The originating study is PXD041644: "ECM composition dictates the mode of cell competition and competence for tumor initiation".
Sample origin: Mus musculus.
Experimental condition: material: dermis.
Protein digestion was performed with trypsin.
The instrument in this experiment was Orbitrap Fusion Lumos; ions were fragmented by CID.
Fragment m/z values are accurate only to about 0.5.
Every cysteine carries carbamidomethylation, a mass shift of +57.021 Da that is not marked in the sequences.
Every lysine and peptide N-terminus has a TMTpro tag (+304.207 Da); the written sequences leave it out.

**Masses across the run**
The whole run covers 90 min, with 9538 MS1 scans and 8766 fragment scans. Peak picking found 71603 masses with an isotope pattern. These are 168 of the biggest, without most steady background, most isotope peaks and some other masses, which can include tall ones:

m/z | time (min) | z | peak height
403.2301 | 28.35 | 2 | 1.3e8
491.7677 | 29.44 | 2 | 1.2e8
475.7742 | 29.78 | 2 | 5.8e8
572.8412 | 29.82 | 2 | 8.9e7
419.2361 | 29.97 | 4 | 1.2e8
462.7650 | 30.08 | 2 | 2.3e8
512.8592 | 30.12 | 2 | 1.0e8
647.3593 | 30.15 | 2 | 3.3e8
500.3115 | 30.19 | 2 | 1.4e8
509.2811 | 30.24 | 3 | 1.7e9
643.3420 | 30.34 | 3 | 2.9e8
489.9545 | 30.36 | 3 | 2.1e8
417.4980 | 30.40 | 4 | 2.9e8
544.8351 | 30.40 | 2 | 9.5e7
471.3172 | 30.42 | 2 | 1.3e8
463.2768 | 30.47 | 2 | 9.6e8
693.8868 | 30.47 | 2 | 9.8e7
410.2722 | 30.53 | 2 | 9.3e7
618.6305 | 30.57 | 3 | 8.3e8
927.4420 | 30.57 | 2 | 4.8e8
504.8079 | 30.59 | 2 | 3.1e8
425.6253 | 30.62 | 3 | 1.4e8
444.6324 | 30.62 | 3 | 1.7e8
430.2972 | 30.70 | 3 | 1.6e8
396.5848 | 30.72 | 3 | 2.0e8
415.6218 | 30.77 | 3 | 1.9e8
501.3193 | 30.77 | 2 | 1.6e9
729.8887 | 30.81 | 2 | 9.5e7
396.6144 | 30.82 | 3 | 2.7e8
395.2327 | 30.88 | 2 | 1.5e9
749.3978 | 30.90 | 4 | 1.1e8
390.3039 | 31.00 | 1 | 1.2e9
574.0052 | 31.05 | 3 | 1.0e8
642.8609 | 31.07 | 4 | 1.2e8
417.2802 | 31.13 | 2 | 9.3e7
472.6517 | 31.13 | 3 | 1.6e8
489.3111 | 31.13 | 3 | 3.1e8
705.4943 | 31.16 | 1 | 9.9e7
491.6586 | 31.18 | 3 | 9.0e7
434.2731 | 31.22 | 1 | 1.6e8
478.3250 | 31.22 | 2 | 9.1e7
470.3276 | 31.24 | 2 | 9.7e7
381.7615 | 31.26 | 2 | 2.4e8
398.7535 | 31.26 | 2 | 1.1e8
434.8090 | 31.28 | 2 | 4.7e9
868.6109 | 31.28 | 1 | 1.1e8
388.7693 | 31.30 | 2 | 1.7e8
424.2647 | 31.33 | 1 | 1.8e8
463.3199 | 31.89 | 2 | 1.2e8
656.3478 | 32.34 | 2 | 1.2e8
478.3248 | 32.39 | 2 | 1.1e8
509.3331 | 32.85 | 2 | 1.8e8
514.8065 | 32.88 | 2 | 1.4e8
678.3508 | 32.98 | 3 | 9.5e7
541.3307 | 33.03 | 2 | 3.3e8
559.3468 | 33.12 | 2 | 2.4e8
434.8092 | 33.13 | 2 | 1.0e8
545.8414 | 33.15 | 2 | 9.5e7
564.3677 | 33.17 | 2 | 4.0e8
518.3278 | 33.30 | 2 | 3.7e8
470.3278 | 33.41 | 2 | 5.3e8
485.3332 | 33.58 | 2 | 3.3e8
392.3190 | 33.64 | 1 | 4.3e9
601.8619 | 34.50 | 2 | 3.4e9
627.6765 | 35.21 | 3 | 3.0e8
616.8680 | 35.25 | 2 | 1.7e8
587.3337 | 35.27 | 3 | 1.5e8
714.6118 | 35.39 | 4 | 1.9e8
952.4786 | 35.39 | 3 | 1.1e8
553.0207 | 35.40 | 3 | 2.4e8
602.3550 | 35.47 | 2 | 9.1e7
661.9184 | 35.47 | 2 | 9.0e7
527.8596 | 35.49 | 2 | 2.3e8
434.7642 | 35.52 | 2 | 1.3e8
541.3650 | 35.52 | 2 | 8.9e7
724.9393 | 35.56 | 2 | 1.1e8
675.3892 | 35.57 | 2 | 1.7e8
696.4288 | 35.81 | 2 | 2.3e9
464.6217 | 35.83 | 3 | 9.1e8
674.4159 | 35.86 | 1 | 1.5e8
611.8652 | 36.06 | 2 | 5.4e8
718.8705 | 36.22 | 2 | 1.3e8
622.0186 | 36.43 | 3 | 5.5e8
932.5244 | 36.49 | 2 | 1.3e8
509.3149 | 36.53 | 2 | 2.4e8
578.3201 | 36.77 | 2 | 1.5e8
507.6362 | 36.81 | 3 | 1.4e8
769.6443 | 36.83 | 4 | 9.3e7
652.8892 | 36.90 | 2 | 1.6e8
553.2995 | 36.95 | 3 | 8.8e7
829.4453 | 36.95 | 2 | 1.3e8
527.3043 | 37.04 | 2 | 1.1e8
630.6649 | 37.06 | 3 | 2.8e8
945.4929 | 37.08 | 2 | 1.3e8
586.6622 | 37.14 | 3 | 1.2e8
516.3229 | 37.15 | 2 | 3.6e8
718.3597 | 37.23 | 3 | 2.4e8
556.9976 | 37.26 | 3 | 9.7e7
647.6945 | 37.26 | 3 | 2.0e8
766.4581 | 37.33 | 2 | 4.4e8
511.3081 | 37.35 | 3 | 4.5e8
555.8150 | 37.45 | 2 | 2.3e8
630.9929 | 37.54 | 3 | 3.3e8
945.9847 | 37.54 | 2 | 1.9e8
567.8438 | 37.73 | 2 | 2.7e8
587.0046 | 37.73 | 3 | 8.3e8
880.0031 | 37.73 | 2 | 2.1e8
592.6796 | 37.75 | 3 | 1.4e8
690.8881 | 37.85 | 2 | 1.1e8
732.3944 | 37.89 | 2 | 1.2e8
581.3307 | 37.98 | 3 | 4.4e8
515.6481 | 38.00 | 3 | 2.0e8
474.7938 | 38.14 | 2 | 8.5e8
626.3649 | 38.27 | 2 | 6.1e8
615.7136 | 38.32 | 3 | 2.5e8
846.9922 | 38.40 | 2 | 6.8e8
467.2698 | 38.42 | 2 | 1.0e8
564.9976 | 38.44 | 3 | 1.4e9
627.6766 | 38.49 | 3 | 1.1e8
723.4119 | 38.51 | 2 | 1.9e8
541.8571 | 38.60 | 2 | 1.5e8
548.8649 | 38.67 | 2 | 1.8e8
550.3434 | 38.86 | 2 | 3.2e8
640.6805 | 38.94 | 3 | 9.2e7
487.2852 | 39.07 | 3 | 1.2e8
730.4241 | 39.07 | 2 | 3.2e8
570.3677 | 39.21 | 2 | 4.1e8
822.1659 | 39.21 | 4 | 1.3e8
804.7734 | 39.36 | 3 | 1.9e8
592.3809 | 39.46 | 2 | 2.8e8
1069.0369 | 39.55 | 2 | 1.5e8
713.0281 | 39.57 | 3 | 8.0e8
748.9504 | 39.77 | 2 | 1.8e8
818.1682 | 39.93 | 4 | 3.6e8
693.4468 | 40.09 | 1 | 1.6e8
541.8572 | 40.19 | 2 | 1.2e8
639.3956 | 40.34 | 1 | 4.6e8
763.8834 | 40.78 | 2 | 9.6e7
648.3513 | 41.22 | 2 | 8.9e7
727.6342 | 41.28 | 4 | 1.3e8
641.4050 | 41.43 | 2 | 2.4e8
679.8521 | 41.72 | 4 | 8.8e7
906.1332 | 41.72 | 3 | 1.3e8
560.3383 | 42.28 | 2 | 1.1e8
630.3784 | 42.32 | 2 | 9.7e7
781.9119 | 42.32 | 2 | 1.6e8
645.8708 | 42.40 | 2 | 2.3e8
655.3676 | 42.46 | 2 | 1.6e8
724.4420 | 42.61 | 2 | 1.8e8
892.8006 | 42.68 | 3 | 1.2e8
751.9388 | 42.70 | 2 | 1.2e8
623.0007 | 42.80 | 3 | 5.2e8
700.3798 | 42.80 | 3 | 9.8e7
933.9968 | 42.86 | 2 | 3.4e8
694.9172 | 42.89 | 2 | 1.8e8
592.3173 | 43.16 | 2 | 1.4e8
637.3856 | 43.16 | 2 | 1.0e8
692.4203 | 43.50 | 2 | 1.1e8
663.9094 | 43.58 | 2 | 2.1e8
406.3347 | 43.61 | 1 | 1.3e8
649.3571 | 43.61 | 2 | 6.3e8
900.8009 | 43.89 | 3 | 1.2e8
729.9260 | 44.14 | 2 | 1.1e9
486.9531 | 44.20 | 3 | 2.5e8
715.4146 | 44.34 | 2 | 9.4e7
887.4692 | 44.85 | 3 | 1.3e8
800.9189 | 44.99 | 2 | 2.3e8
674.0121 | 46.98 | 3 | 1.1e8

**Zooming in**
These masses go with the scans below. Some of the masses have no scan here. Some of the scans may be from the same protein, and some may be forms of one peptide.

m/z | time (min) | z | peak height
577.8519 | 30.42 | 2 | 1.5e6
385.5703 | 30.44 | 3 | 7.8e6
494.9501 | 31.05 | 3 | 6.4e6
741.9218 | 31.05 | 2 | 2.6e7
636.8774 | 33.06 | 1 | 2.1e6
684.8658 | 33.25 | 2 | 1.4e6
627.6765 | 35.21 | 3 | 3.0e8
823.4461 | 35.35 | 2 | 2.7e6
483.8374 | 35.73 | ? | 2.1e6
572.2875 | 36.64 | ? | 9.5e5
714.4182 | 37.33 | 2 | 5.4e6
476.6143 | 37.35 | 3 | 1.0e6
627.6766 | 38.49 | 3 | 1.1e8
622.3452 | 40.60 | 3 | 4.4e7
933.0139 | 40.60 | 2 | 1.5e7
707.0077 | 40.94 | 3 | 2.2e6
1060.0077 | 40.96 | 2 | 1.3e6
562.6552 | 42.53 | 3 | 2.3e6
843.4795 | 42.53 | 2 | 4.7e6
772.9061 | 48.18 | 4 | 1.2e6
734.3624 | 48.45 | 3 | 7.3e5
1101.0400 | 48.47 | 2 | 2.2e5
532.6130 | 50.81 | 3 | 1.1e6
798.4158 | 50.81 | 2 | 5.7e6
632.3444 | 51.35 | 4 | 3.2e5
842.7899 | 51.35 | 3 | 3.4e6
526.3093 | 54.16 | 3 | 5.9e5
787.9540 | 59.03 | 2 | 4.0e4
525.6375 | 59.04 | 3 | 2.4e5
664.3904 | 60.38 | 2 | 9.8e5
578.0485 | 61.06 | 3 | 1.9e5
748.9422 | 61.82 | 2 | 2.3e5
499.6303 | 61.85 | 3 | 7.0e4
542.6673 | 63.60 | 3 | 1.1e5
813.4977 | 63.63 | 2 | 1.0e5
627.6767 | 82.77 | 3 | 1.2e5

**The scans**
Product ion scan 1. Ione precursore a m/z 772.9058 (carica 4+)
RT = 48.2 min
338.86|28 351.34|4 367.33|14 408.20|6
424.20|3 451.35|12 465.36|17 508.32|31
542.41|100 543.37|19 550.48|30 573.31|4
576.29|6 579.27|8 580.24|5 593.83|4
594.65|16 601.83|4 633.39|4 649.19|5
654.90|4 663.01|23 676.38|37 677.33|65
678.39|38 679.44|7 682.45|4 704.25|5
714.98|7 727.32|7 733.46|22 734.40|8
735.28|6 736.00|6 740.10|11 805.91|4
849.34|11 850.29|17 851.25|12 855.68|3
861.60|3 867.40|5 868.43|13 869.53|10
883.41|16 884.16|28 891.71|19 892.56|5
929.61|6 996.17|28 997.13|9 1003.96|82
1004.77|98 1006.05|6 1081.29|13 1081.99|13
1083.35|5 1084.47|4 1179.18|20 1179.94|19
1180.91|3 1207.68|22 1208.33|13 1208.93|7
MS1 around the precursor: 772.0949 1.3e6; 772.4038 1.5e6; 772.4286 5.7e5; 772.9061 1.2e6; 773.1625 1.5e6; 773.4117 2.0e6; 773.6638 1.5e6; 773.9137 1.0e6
Shortlist: not identified

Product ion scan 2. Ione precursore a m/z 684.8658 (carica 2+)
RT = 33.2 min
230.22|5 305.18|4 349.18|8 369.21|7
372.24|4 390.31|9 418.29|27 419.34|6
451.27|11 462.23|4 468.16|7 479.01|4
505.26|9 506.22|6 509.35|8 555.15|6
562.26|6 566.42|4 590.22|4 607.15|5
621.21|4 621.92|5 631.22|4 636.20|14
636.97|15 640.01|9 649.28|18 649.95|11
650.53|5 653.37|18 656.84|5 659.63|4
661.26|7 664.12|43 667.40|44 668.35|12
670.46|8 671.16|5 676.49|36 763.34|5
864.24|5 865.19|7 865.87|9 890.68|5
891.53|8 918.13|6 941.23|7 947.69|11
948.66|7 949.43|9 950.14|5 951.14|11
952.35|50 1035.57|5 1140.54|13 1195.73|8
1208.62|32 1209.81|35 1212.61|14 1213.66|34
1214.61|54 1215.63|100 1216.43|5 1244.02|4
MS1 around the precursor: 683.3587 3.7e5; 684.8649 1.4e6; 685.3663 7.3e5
Shortlist:
* LSGSLGAGSCR [very likely]
From: Keratin, type I cytoskeletal 17 (Krt17, Q9QWL7) (or a close relative)
Matched peaks: a1 (390.31) | b1 (418.29) | b1 iso1 (419.34) | y4 (479.01) | b2 (505.26) | b3 (562.26) | y6-17 (590.22) | y6 (607.15) | b4-18 (631.22) | b4 (649.28)

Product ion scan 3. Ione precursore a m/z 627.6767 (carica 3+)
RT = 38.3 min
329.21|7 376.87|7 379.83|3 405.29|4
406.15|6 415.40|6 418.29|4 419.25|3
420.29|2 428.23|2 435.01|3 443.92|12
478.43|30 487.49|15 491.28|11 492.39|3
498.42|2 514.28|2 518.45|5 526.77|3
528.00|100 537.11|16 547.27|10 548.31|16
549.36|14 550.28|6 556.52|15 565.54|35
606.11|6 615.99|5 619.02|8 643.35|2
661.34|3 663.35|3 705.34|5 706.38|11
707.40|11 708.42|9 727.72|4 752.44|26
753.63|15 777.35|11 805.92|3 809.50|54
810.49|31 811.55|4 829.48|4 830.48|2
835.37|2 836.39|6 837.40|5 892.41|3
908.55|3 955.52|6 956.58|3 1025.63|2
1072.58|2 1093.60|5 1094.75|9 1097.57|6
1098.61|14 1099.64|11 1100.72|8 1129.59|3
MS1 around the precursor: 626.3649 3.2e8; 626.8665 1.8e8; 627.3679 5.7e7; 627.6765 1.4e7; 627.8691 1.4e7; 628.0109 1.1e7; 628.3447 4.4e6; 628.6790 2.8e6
Shortlist:
* GEP(ox)GPAGSVGPVGAVGPR [likely]
From: Collagen alpha-2(I) chain (Col1a2, Q01149), if the peptide is right
Matched peaks: y3 (329.21) | y9^2 (405.29) | y4 (428.23) | b7^2 (443.92) | b8^2 (487.49) | b2 (491.28) | b2 iso1 (492.39) | y11^2 (498.42) | y12^2 (526.77) | b9-18^2 (528.00) | b9^2 (537.11) | y6 or b10-18^2 (556.52) | b10^2 (565.54) | b4-18 (643.35) | b4 (661.34) | b12^2 (663.35) | y8 (752.44) | y8 iso1 (753.63) | b15^2 (777.35) | y9 (809.50) | y9 iso1 (810.49) | b6 (829.48) | b6 iso1 (830.48) | y10 (908.55) | b8-18 (955.52) | b8-18 iso1 (956.58) | b9 (1072.58) | b10 (1129.59)

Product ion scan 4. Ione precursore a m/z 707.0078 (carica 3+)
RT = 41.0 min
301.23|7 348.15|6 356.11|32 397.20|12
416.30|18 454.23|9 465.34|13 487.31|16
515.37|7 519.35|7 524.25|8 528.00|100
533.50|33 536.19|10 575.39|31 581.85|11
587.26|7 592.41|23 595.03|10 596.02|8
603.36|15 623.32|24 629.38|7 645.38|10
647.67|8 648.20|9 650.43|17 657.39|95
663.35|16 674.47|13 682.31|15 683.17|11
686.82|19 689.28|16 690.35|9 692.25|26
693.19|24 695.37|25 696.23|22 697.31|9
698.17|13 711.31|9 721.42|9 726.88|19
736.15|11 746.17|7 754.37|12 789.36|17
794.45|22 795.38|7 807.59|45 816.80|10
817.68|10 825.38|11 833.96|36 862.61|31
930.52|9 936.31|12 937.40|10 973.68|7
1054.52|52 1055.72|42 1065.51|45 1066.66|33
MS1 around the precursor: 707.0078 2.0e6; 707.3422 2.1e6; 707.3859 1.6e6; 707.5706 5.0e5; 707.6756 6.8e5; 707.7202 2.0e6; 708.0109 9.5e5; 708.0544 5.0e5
Shortlist:
* CASSPEEPYSGYAGALR [near certain]
From: Lactotransferrin (Ltf, P08071)
Matched peaks: y4 (416.30) | b1 (465.34) | y5 (487.31) | y10^2 (528.00) | b7^2 (533.50) | b8^2 (581.85) | y11^2 (592.41) | b3 (623.32) | y6 (650.43) | b9^2 (663.35) | y8 (794.45) | y8 iso1 (795.38) | b12^2 (816.80) | y10 (1054.52) | y10 iso1 (1055.72) | b7 (1065.51) | b7 iso1 (1066.66)

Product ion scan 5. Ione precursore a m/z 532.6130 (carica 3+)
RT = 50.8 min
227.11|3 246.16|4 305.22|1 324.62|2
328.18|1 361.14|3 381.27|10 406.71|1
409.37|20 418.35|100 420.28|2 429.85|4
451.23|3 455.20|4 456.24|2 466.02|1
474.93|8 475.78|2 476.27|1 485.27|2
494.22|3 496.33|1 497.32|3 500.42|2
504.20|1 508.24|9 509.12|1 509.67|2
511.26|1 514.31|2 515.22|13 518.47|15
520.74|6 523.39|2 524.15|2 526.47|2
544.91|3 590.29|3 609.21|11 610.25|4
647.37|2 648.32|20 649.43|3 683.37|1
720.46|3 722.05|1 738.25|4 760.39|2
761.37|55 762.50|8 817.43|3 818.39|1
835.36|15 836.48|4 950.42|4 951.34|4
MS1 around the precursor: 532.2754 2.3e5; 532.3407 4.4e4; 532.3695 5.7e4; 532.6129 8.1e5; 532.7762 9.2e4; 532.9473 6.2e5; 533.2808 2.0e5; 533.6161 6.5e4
Shortlist:
* DIDLPETFDAR [near certain]
From: Cathepsin B (Ctsb, P10605)
Matched peaks: y2 (246.16) | y3 (361.14) | b4^2 (381.27) | y7-18^2 (409.37) | y7^2 (418.35) | b1 (420.28) | b5^2 (429.85) | y8^2 (474.93) | b6^2 (494.22) | y4 (508.24) | y4 iso1 (509.12) | b2-18 (515.22) | b7^2 (544.91) | y5 (609.21) | y5 iso1 (610.25) | b3 (648.32) | b3 iso1 (649.43) | y6 (738.25) | b4 (761.37) | b4 iso1 (762.50) | y7 (835.36) | y7 iso1 (836.48)

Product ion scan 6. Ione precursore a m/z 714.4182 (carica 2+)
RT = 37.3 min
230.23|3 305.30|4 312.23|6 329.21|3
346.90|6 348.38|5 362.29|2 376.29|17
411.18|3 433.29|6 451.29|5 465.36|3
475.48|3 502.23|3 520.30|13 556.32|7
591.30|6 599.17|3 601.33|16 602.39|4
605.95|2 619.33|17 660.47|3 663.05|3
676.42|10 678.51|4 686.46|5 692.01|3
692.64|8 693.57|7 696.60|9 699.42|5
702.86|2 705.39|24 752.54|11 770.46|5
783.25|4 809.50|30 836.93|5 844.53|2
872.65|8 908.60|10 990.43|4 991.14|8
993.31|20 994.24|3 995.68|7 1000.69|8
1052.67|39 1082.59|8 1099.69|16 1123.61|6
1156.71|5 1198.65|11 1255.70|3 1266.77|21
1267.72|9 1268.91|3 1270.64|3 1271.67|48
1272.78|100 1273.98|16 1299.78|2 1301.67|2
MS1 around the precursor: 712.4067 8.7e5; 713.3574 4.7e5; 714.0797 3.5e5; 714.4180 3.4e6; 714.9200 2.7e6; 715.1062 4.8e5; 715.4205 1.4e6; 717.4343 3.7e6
Shortlist:
* AGSVGPVGAVGPR [near certain]
From: Collagen alpha-2(I) chain (Col1a2, Q01149)
Matched peaks: y3-17 (312.23) | y3 (329.21) | a1 (348.38) | b1 (376.29) | y4-17 (411.18) | b2 (433.29) | b3 (520.30) | y6 (556.32) | b4-18 (601.33) | b4 (619.33) | b5 (676.42) | p-18^2 (705.39) | y8 (752.54) | y9 (809.50) | a7 (844.53) | b7 (872.65) | y10 (908.60) | y11 (995.68) | b9 (1000.69) | y12 (1052.67) | b10 (1099.69) | b11 (1156.71)

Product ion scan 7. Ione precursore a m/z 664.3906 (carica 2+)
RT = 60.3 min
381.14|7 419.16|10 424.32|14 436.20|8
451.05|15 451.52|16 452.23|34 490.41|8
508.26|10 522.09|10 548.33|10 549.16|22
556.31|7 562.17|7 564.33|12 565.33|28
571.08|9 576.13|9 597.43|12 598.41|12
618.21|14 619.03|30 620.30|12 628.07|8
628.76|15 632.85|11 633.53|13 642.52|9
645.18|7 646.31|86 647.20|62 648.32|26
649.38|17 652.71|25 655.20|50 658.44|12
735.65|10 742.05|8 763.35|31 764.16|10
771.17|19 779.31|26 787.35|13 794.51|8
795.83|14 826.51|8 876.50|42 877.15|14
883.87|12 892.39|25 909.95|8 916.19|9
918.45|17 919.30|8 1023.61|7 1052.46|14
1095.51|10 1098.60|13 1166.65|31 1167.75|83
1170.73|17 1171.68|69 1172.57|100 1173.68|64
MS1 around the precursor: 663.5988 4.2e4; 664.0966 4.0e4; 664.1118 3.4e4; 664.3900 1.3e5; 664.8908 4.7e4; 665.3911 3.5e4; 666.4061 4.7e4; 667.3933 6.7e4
Shortlist:
* FITILCTR [very likely]
From: Annexin A8 (Anxa8, O35640)
Matched peaks: y3-17 (419.16) | a1 (424.32) | y3 (436.20) | b1 (452.23) | y4 (549.16) | b2 (565.33) | y5-17 (645.18) | p-18^2 (655.20) | y6 (763.35) | y6 iso1 (764.16) | b4 (779.31) | y7 (876.50) | b5 (892.39) | b6 (1052.46)

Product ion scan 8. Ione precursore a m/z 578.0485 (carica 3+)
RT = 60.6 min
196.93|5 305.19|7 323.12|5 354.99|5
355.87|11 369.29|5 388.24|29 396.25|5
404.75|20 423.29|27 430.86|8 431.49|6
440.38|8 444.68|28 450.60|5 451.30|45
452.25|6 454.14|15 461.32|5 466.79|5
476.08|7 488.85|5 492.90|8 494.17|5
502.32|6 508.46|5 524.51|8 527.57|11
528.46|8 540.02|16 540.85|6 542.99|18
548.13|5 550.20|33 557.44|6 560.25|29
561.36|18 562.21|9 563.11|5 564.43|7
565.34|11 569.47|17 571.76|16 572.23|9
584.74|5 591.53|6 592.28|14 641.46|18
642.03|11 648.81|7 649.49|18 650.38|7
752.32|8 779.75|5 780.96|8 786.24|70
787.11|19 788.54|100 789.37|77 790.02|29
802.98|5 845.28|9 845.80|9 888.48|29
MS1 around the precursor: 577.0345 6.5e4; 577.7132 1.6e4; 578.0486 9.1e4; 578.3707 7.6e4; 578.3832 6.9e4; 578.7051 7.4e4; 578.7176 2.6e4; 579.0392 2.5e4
Shortlist: unassigned

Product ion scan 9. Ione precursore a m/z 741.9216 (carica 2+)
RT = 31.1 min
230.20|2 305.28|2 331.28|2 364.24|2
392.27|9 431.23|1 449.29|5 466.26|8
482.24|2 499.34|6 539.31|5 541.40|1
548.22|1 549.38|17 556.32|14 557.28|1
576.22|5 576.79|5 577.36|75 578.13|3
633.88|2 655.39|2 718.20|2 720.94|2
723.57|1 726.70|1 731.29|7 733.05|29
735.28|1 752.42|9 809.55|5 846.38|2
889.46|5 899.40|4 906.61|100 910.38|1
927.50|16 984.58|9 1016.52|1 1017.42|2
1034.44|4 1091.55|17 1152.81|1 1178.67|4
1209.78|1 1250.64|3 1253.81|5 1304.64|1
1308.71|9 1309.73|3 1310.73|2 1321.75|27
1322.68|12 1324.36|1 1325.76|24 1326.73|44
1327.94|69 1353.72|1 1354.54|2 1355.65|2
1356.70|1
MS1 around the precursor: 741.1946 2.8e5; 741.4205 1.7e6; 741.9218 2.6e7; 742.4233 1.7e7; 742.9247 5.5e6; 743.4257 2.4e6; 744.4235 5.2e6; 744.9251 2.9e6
Shortlist:
* SGQPGPVGPAGVR [near certain]
From: Collagen alpha-2(I) chain (Col1a2, Q01149)
Matched peaks: a1 (364.24) | b1 (392.27) | b2-18 (431.23) | b2 (449.29) | y5-17 (482.24) | y5 (499.34) | y6-17 (539.31) | a3 (549.38) | y6 (556.32) | y6 iso1 (557.28) | b3 (577.36) | y7 (655.39) | b5 (731.29) | p-18^2 (733.05) | y8 (752.42) | y9 (809.55) | y10-17 (889.46) | y10 (906.61) | b7 (927.50) | b8 (984.58) | y12 (1091.55) | b12 (1308.71) | b12 iso1 (1309.73)

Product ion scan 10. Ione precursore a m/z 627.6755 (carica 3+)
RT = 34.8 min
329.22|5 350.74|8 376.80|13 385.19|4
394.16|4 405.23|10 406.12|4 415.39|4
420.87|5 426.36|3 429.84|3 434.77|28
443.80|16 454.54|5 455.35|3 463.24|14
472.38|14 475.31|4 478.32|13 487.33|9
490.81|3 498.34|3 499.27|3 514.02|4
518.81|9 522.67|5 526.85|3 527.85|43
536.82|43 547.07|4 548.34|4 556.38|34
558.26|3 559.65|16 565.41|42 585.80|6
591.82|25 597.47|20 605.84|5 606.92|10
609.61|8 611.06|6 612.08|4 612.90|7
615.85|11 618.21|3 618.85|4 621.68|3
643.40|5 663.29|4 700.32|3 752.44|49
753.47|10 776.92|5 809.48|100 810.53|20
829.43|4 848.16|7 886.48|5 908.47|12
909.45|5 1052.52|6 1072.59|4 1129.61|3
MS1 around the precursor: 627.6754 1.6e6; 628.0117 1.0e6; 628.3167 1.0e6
Against scan 6, the neutral mass is about 453.18 Da heavier. The peaks in common include scan 6's y3, y6, y8, y9, y10 and y12. Shifted by that mass: that scan's b1 to 829.43 (b6 here), b2 to 886.48 (b7 here), b4 to 1072.59 (b9 here), b5 to 1129.61 (b10 here).
Shortlist:
* GEP(ox)GPAGSVGPVGAVGPR [likely]
* GEPGP(ox)AGSVGPVGAVGPR [long shot]
Same sequence; the site is what is uncertain.
From: Collagen alpha-2(I) chain (Col1a2, Q01149), if the peptide is right
Matched peaks (best match): y3 (329.22) | y8^2 (376.80) | y9^2 (405.23) | b7^2 (443.80) | a2 (463.24) | b8^2 (487.33) | y11^2 (498.34) | y5 (499.27) | y12^2 (526.85) | b9-18^2 (527.85) | b9^2 (536.82) | y6 (556.38) | b10^2 (565.41) | y14^2 (611.06) | b4-18 (643.40) | y8 (752.44) | y8 iso1 (753.47) | b15^2 (776.92) | y9 (809.48) | y9 iso1 (810.53) | b6 (829.43) | b7 (886.48) | y10 (908.47) | y10 iso1 (909.45) | y12 (1052.52) | b9 (1072.59) | b10 (1129.61)

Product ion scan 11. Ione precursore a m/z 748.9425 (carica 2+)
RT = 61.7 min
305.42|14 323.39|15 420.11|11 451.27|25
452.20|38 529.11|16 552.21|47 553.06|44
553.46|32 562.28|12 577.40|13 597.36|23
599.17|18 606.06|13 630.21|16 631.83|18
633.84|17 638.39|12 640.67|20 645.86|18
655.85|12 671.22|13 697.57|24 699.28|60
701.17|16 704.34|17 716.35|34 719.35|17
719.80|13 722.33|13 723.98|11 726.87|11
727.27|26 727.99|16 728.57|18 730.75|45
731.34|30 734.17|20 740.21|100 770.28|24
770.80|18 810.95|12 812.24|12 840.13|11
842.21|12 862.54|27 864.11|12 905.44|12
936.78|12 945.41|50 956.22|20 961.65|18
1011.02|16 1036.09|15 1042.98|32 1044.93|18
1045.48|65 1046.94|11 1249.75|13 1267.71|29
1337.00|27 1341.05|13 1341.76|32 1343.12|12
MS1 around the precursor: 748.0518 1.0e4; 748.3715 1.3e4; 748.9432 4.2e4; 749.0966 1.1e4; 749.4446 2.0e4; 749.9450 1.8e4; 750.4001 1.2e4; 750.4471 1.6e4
Shortlist:
* FFQAFTK [near certain]
From: Sulfhydryl oxidase 1 (Qsox1, Q8BND5)
Matched peaks: y1 (451.27) | b1 (452.20) | y2 (552.21) | b2 (599.17) | y3 or a3 (699.28) | b3 (727.27) | p-18^2 (740.21) | y4 (770.28) | b5 (945.41) | y6 (1045.48)

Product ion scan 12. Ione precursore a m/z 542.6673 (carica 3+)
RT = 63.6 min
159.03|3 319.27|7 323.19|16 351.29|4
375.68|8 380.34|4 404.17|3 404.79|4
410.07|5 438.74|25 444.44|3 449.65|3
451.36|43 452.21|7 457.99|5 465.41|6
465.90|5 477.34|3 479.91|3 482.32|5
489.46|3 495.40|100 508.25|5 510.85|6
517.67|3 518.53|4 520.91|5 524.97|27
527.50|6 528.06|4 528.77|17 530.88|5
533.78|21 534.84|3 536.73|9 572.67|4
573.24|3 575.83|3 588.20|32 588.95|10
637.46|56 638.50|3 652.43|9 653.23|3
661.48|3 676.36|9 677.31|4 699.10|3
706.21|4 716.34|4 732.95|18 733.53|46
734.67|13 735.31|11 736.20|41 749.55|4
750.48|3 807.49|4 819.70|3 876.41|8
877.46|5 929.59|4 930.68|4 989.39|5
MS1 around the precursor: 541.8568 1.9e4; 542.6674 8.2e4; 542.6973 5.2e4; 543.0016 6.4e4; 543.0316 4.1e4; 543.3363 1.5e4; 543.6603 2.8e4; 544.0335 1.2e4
Shortlist:
* SSGGLLGLWK [near certain]
From: Pleckstrin homology domain-containing family O member 2 (Plekho2, Q8K124)
Matched peaks: imm W (159.03) | y3^2 (375.68) | b7^2 (438.74) | y1 (451.36) | y1 iso1 (452.21) | b8^2 (495.40) | p-18^3 (536.73) | b9^2 (588.20) | y2 (637.46) | y2 iso1 (638.50) | y3-17 (733.53) | y3-17 iso1 (734.67) | y4 (807.49) | b6 (819.70) | b7 (876.41) | b7 iso1 (877.46)

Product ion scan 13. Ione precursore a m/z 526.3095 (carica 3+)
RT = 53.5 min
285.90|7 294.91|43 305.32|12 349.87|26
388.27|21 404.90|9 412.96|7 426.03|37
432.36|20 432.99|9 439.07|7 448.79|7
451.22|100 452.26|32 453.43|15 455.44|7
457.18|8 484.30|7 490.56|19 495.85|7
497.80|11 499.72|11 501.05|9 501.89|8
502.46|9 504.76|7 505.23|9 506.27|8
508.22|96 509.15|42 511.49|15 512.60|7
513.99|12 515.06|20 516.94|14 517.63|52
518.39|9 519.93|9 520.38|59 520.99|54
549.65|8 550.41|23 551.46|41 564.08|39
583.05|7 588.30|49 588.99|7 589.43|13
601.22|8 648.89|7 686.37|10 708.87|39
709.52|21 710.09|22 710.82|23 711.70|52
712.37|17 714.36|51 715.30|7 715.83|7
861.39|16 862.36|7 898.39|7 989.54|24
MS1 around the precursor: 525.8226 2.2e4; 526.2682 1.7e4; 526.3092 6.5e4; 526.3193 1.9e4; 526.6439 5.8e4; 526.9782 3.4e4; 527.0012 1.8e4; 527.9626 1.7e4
Shortlist:
* FVYFQHK [very likely]
From: F-box only protein 50 (Nccrp1, G3X9C2)
Matched peaks: y2^2 (294.91) | y4^2 (432.36) | y1 (451.22) | y5^2 (513.99) | p-18^3 (520.38) | b2 (551.46) | b6^2 (564.08) | y2 (588.30) | a3 (686.37) | b3 (714.36) | b3 iso1 (715.30) | b4 (861.39) | b4 iso1 (862.36) | b5 (989.54)

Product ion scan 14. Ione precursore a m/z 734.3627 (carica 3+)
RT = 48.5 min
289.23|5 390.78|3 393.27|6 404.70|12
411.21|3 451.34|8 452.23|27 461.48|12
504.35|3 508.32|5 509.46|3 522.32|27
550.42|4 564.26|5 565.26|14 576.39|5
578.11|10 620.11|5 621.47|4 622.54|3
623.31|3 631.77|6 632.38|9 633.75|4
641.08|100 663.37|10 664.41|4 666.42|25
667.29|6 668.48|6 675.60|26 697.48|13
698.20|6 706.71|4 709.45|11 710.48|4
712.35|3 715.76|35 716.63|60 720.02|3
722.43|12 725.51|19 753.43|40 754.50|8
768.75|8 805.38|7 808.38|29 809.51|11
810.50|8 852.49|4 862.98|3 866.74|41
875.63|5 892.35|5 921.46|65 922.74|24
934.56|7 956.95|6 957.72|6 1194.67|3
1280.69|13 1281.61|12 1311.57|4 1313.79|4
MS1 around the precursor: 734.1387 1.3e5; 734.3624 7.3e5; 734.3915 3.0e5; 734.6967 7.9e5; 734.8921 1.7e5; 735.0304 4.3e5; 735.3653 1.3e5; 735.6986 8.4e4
Shortlist:
* ECDVLPDDTVSTLYNR [near certain]
From: Cytosolic 10-formyltetrahydrofolate dehydrogenase (Aldh1l1, Q8R0Y6)
Matched peaks: y2 (289.23) | b4^2 (404.70) | y3 (452.23) | b5^2 (461.48) | y4 (565.26) | b2-18 (576.39) | y11^2 (641.08) | y5 (666.42) | y5 iso1 (667.29) | b9^2 (675.60) | y12^2 (697.48) | b3 (709.45) | b3 iso1 (710.48) | b10-18^2 (715.76) | y6 (753.43) | y6 iso1 (754.50) | b4 (808.38) | b4 iso1 (809.51) | y7 (852.49) | b13-18^2 (866.74) | b5 (921.46) | b14^2 (956.95) | y11 (1280.69) | y11 iso1 (1281.61)

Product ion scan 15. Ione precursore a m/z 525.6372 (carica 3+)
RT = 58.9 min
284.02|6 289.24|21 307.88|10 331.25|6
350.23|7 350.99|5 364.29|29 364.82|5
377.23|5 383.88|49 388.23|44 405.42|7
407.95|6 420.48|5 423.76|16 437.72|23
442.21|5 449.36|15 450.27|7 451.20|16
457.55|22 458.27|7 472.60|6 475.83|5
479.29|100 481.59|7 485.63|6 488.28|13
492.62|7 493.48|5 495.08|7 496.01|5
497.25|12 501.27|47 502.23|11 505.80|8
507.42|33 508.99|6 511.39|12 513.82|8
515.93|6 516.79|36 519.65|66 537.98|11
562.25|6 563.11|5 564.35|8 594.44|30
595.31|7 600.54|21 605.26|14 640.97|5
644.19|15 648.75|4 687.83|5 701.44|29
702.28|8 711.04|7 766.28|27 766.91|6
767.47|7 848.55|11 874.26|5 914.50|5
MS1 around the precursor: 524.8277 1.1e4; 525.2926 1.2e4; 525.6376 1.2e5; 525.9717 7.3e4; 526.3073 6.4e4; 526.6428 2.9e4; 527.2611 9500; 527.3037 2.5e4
Shortlist:
* HGDIFTVLVGGR [near certain]
From: Prostacyclin synthase (Ptgis, O35074)
Matched peaks: y3 (289.24) | b3^2 (307.88) | b4^2 (364.29) | y4 (388.23) | b5^2 (437.72) | b1 (442.21) | b6-18^2 (479.29) | b6^2 (488.28) | y5 (501.27) | y5 iso1 (502.23) | p-18^3 (519.65) | b7^2 (537.98) | b8^2 (594.44) | y6 (600.54) | b9^2 (644.19) | y7 (701.44) | y7 iso1 (702.28) | y8 (848.55)

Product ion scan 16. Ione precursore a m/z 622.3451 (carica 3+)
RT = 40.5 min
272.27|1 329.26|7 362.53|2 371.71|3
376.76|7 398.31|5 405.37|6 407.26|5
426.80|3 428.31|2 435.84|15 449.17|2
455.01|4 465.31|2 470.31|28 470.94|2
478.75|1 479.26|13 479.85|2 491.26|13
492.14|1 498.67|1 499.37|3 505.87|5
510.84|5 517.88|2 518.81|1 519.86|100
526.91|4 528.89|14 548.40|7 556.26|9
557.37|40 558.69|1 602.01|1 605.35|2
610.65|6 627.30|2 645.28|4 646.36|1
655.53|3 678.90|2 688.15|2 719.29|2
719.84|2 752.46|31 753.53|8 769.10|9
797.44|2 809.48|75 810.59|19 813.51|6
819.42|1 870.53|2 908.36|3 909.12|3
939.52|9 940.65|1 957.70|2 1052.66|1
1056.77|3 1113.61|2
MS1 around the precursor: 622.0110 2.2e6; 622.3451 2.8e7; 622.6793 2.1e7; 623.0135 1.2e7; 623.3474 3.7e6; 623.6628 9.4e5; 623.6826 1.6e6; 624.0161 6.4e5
Compared with scan 6, the neutral mass is about 437.19 Da heavier. Shared peaks include scan 6's y3, y6, y8 and y9. Moved by the same mass: that scan's b1 to 813.51 (b6 here), b2 to 870.53 (b7 here), b5 to 1113.61 (b10 here).
Shortlist:
* GEPGPAGSVGPVGAVGPR [near certain]
From: Collagen alpha-2(I) chain (Col1a2, Q01149)
Matched peaks: y3 (329.26) | y8^2 (376.76) | y9^2 (405.37) | y4 (428.31) | b7^2 (435.84) | y10^2 (455.01) | b8^2 (479.26) | b2 (491.26) | b2 iso1 (492.14) | y5 (499.37) | b9-18^2 (519.86) | y12^2 (526.91) | b9^2 (528.89) | b10-18^2 (548.40) | y6 (556.26) | b10^2 (557.37) | b4-18 (627.30) | b4 (645.28) | b4 iso1 (646.36) | y8 (752.46) | y8 iso1 (753.53) | b15^2 (769.10) | y9 (809.48) | y9 iso1 (810.59) | b6 (813.51) | b7 (870.53) | b8-18 (939.52) | b8-18 iso1 (940.65) | b10 (1113.61)

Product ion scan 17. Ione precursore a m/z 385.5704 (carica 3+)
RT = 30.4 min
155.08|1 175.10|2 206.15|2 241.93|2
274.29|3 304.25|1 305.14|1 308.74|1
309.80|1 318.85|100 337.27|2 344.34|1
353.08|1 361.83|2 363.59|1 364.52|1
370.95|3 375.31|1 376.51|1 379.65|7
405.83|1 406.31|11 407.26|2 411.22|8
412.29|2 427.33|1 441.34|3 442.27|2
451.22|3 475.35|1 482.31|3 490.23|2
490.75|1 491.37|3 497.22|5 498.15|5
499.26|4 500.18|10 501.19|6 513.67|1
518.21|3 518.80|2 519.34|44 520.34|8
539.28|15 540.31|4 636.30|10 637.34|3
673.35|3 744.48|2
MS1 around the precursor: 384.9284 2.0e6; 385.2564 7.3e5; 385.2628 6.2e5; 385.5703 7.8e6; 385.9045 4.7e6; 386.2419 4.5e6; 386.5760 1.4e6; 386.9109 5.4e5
Shortlist:
* TLPGAHVR [near certain]
From: Collagen alpha-6(VI) chain (Col6a6, Q8C6K9)
Matched peaks: y1 (175.10) | y3^2 (206.15) | y2 (274.29) | y6^2 (318.85) | b1 (406.31) | b1 iso1 (407.26) | y3 (411.22) | y3 iso1 (412.29) | b6^2 (441.34) | y4 (482.31) | a2 (491.37) | b2 (519.34) | b2 iso1 (520.34) | y5 (539.28) | y5 iso1 (540.31) | y6 (636.30) | y6 iso1 (637.34) | b4 (673.35)

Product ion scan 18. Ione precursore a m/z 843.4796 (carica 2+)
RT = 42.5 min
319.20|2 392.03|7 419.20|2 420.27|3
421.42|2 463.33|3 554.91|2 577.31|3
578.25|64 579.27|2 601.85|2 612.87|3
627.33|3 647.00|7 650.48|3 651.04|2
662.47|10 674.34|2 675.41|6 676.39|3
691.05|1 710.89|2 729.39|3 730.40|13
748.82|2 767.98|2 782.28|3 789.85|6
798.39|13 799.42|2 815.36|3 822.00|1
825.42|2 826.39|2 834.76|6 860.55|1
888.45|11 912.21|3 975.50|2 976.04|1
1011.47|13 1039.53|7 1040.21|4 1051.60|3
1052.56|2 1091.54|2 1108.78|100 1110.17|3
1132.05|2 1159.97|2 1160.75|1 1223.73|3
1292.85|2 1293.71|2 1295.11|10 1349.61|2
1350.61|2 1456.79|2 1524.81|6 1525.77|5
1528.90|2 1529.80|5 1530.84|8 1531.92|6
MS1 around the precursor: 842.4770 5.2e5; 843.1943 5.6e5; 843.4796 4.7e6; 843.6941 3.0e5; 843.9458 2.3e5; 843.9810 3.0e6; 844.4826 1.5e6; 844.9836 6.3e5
Shortlist:
* SADPNVPNVIVTR [near certain]
From: Rho GDP-dissociation inhibitor 1 (Arhgdia, Q99PT1)
Matched peaks: b2 (463.33) | b3 (578.25) | b3 iso1 (579.27) | b4 (675.41) | b4 iso1 (676.39) | y7 (798.39) | y7 iso1 (799.42) | b6 (888.45) | y9 (1011.47) | y10 (1108.78) | y11 (1223.73)

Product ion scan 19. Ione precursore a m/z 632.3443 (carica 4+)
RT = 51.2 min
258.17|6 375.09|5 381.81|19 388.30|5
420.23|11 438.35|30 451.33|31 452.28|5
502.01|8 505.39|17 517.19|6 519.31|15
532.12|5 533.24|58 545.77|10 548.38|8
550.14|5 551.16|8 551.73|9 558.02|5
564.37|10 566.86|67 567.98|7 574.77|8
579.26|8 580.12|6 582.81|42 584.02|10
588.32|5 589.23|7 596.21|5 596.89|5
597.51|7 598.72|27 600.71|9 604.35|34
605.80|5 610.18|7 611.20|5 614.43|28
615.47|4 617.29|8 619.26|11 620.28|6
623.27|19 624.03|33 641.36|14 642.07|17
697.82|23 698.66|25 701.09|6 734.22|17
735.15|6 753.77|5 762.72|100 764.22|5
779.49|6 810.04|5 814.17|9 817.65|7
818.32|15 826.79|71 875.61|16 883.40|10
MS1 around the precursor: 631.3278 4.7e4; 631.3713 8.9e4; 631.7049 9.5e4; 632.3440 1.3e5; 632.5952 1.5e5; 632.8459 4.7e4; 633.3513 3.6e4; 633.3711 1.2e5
Shortlist:
* SIQEIQELDKDDESLR [near certain]
From: Rho GDP-dissociation inhibitor 1 (Arhgdia, Q99PT1)
Matched peaks: b5^2 (438.35) | b2 (505.39) | y11^3 (551.73) | b7^2 (566.86) | b8-18^2 (614.43) | y5 (619.26) | y5 iso1 (620.28) | b8^2 (623.27) | y8^2 (641.36) | y9^2 (697.82) | y6 (734.22) | y6 iso1 (735.15) | y10^2 (762.72) | y11^2 (826.79) | b5 (875.61) | y12^2 (883.40)

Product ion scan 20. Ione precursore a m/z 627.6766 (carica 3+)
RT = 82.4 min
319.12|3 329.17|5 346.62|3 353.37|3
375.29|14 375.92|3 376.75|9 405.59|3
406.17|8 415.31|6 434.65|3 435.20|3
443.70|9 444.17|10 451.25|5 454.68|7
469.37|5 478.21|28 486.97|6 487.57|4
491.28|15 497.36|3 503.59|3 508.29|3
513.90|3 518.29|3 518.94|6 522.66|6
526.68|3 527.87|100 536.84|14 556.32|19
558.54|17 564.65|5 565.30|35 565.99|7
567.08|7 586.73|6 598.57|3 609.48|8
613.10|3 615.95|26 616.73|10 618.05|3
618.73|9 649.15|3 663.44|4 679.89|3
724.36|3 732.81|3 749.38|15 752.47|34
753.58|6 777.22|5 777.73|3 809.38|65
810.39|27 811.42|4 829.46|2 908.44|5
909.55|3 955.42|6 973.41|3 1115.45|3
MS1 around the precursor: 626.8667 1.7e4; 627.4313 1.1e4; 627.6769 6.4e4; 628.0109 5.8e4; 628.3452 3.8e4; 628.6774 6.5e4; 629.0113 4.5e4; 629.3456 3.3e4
Shortlist:
* GEP(ox)GPAGSVGPVGAVGPR [long shot]
* GEPGP(ox)AGSVGPVGAVGPR [long shot]
Same sequence; the site is what is uncertain.
From: Collagen alpha-2(I) chain (Col1a2, Q01149), if the peptide is right
Matched peaks (best match): y3 (329.17) | y8^2 (376.75) | b7^2 (443.70) | b2 (491.28) | b9-18^2 (527.87) | b9^2 (536.84) | y6 (556.32) | b10^2 (565.30) | y8 (752.47) | y8 iso1 (753.58) | y9 (809.38) | y9 iso1 (810.39) | b6 (829.46) | y10 (908.44) | y10 iso1 (909.55) | b8 (973.41)

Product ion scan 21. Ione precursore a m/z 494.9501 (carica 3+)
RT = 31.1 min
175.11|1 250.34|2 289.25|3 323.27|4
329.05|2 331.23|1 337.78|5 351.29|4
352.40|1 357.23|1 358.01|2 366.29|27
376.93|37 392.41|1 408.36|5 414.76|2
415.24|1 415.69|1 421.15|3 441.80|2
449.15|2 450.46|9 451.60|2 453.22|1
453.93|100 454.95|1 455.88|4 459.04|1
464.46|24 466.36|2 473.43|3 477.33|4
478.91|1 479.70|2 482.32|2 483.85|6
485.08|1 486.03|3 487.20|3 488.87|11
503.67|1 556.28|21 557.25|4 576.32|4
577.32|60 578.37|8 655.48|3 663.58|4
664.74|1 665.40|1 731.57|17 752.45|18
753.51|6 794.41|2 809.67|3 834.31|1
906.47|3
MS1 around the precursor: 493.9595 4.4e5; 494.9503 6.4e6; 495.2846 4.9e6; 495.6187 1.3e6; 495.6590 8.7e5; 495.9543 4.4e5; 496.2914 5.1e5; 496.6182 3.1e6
Same neutral mass as scan 9, in a different charge state and at about the same time. Shared peaks include scan 9's b2, b3, b5, y6, y7, y8 and y10.
Shortlist:
* SGQPGPVGPAGVR [near certain]
From: Collagen alpha-2(I) chain (Col1a2, Q01149)
Matched peaks: b5^2 (366.29) | y8^2 (376.93) | b6^2 (414.76) | a2 (421.15) | b2 (449.15) | y10^2 (453.93) | b7^2 (464.46) | b8-18^2 (483.85) | p-18^3 (488.87) | y6 (556.28) | y6 iso1 (557.25) | b3 (577.32) | b3 iso1 (578.37) | y7 (655.48) | b5 (731.57) | y8 (752.45) | y8 iso1 (753.51) | y10 (906.47)

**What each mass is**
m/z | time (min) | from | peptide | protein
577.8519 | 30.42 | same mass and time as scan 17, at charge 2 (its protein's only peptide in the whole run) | TLPGAHVR | Col6a6 (rests on one peptide)
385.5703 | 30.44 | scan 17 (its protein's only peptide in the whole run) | TLPGAHVR | Col6a6 (rests on one peptide)
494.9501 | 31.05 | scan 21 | SGQPGPVGPAGVR | Col1a2
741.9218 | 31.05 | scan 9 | SGQPGPVGPAGVR | Col1a2
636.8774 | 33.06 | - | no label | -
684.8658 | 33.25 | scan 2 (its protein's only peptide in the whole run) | LSGSLGAGSCR | Krt17 (or a close relative) (rests on one peptide)
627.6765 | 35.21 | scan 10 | GEP(ox)GPAGSVGPVGAVGPR (uncertain) | Col1a2, if the peptide is right
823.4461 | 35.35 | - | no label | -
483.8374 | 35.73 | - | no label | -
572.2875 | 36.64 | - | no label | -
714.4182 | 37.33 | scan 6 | AGSVGPVGAVGPR | Col1a2
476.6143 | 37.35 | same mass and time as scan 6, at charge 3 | AGSVGPVGAVGPR | Col1a2
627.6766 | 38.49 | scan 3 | GEP(ox)GPAGSVGPVGAVGPR (uncertain) | Col1a2, if the peptide is right
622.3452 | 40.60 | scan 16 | GEPGPAGSVGPVGAVGPR | Col1a2
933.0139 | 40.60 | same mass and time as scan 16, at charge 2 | GEPGPAGSVGPVGAVGPR | Col1a2
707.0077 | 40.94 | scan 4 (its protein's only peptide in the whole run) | CASSPEEPYSGYAGALR | Ltf (rests on one peptide)
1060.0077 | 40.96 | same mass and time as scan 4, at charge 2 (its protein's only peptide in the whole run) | CASSPEEPYSGYAGALR | Ltf (rests on one peptide)
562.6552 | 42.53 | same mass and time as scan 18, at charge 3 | SADPNVPNVIVTR | Arhgdia
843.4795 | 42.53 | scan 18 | SADPNVPNVIVTR | Arhgdia
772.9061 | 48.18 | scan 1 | no label | -
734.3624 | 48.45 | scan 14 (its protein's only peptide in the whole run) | ECDVLPDDTVSTLYNR | Aldh1l1 (rests on one peptide)
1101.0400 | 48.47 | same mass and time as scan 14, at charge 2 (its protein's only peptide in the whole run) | ECDVLPDDTVSTLYNR | Aldh1l1 (rests on one peptide)
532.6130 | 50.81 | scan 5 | DIDLPETFDAR | Ctsb
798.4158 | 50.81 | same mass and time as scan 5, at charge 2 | DIDLPETFDAR | Ctsb
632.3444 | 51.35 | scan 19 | SIQEIQELDKDDESLR | Arhgdia
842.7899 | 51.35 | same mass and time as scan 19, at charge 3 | SIQEIQELDKDDESLR | Arhgdia
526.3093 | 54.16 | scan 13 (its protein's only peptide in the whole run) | FVYFQHK | Nccrp1 (rests on one peptide)
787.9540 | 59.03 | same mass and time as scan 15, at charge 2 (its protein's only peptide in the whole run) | HGDIFTVLVGGR | Ptgis (rests on one peptide)
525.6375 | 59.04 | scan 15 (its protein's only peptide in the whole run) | HGDIFTVLVGGR | Ptgis (rests on one peptide)
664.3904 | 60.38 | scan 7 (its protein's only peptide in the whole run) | FITILCTR | Anxa8 (rests on one peptide)
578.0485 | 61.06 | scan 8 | no label | -
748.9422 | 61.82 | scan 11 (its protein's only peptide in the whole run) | FFQAFTK | Qsox1 (rests on one peptide)
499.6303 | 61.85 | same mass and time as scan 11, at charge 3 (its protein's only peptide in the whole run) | FFQAFTK | Qsox1 (rests on one peptide)
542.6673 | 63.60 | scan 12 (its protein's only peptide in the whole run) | SSGGLLGLWK | Plekho2 (rests on one peptide)
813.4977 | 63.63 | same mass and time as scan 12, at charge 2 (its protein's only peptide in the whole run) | SSGGLLGLWK | Plekho2 (rests on one peptide)
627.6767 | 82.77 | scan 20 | GEP(ox)GPAGSVGPVGAVGPR (only a guess) | Col1a2, if the peptide is right

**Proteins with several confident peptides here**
- Scans 6, 9, 16 and 21: 3 peptides of Collagen alpha-2(I) chain (Col1a2, Q01149). These scans cover residues 985-1002 and 1074-1086 of its 1372 residues. Scans 3, 10 and 20 may belong here too.
- Scans 18 and 19: 2 peptides of Rho GDP-dissociation inhibitor 1 (Arhgdia, Q99PT1). These scans cover residues 34-49 and 62-74 of its 204 residues.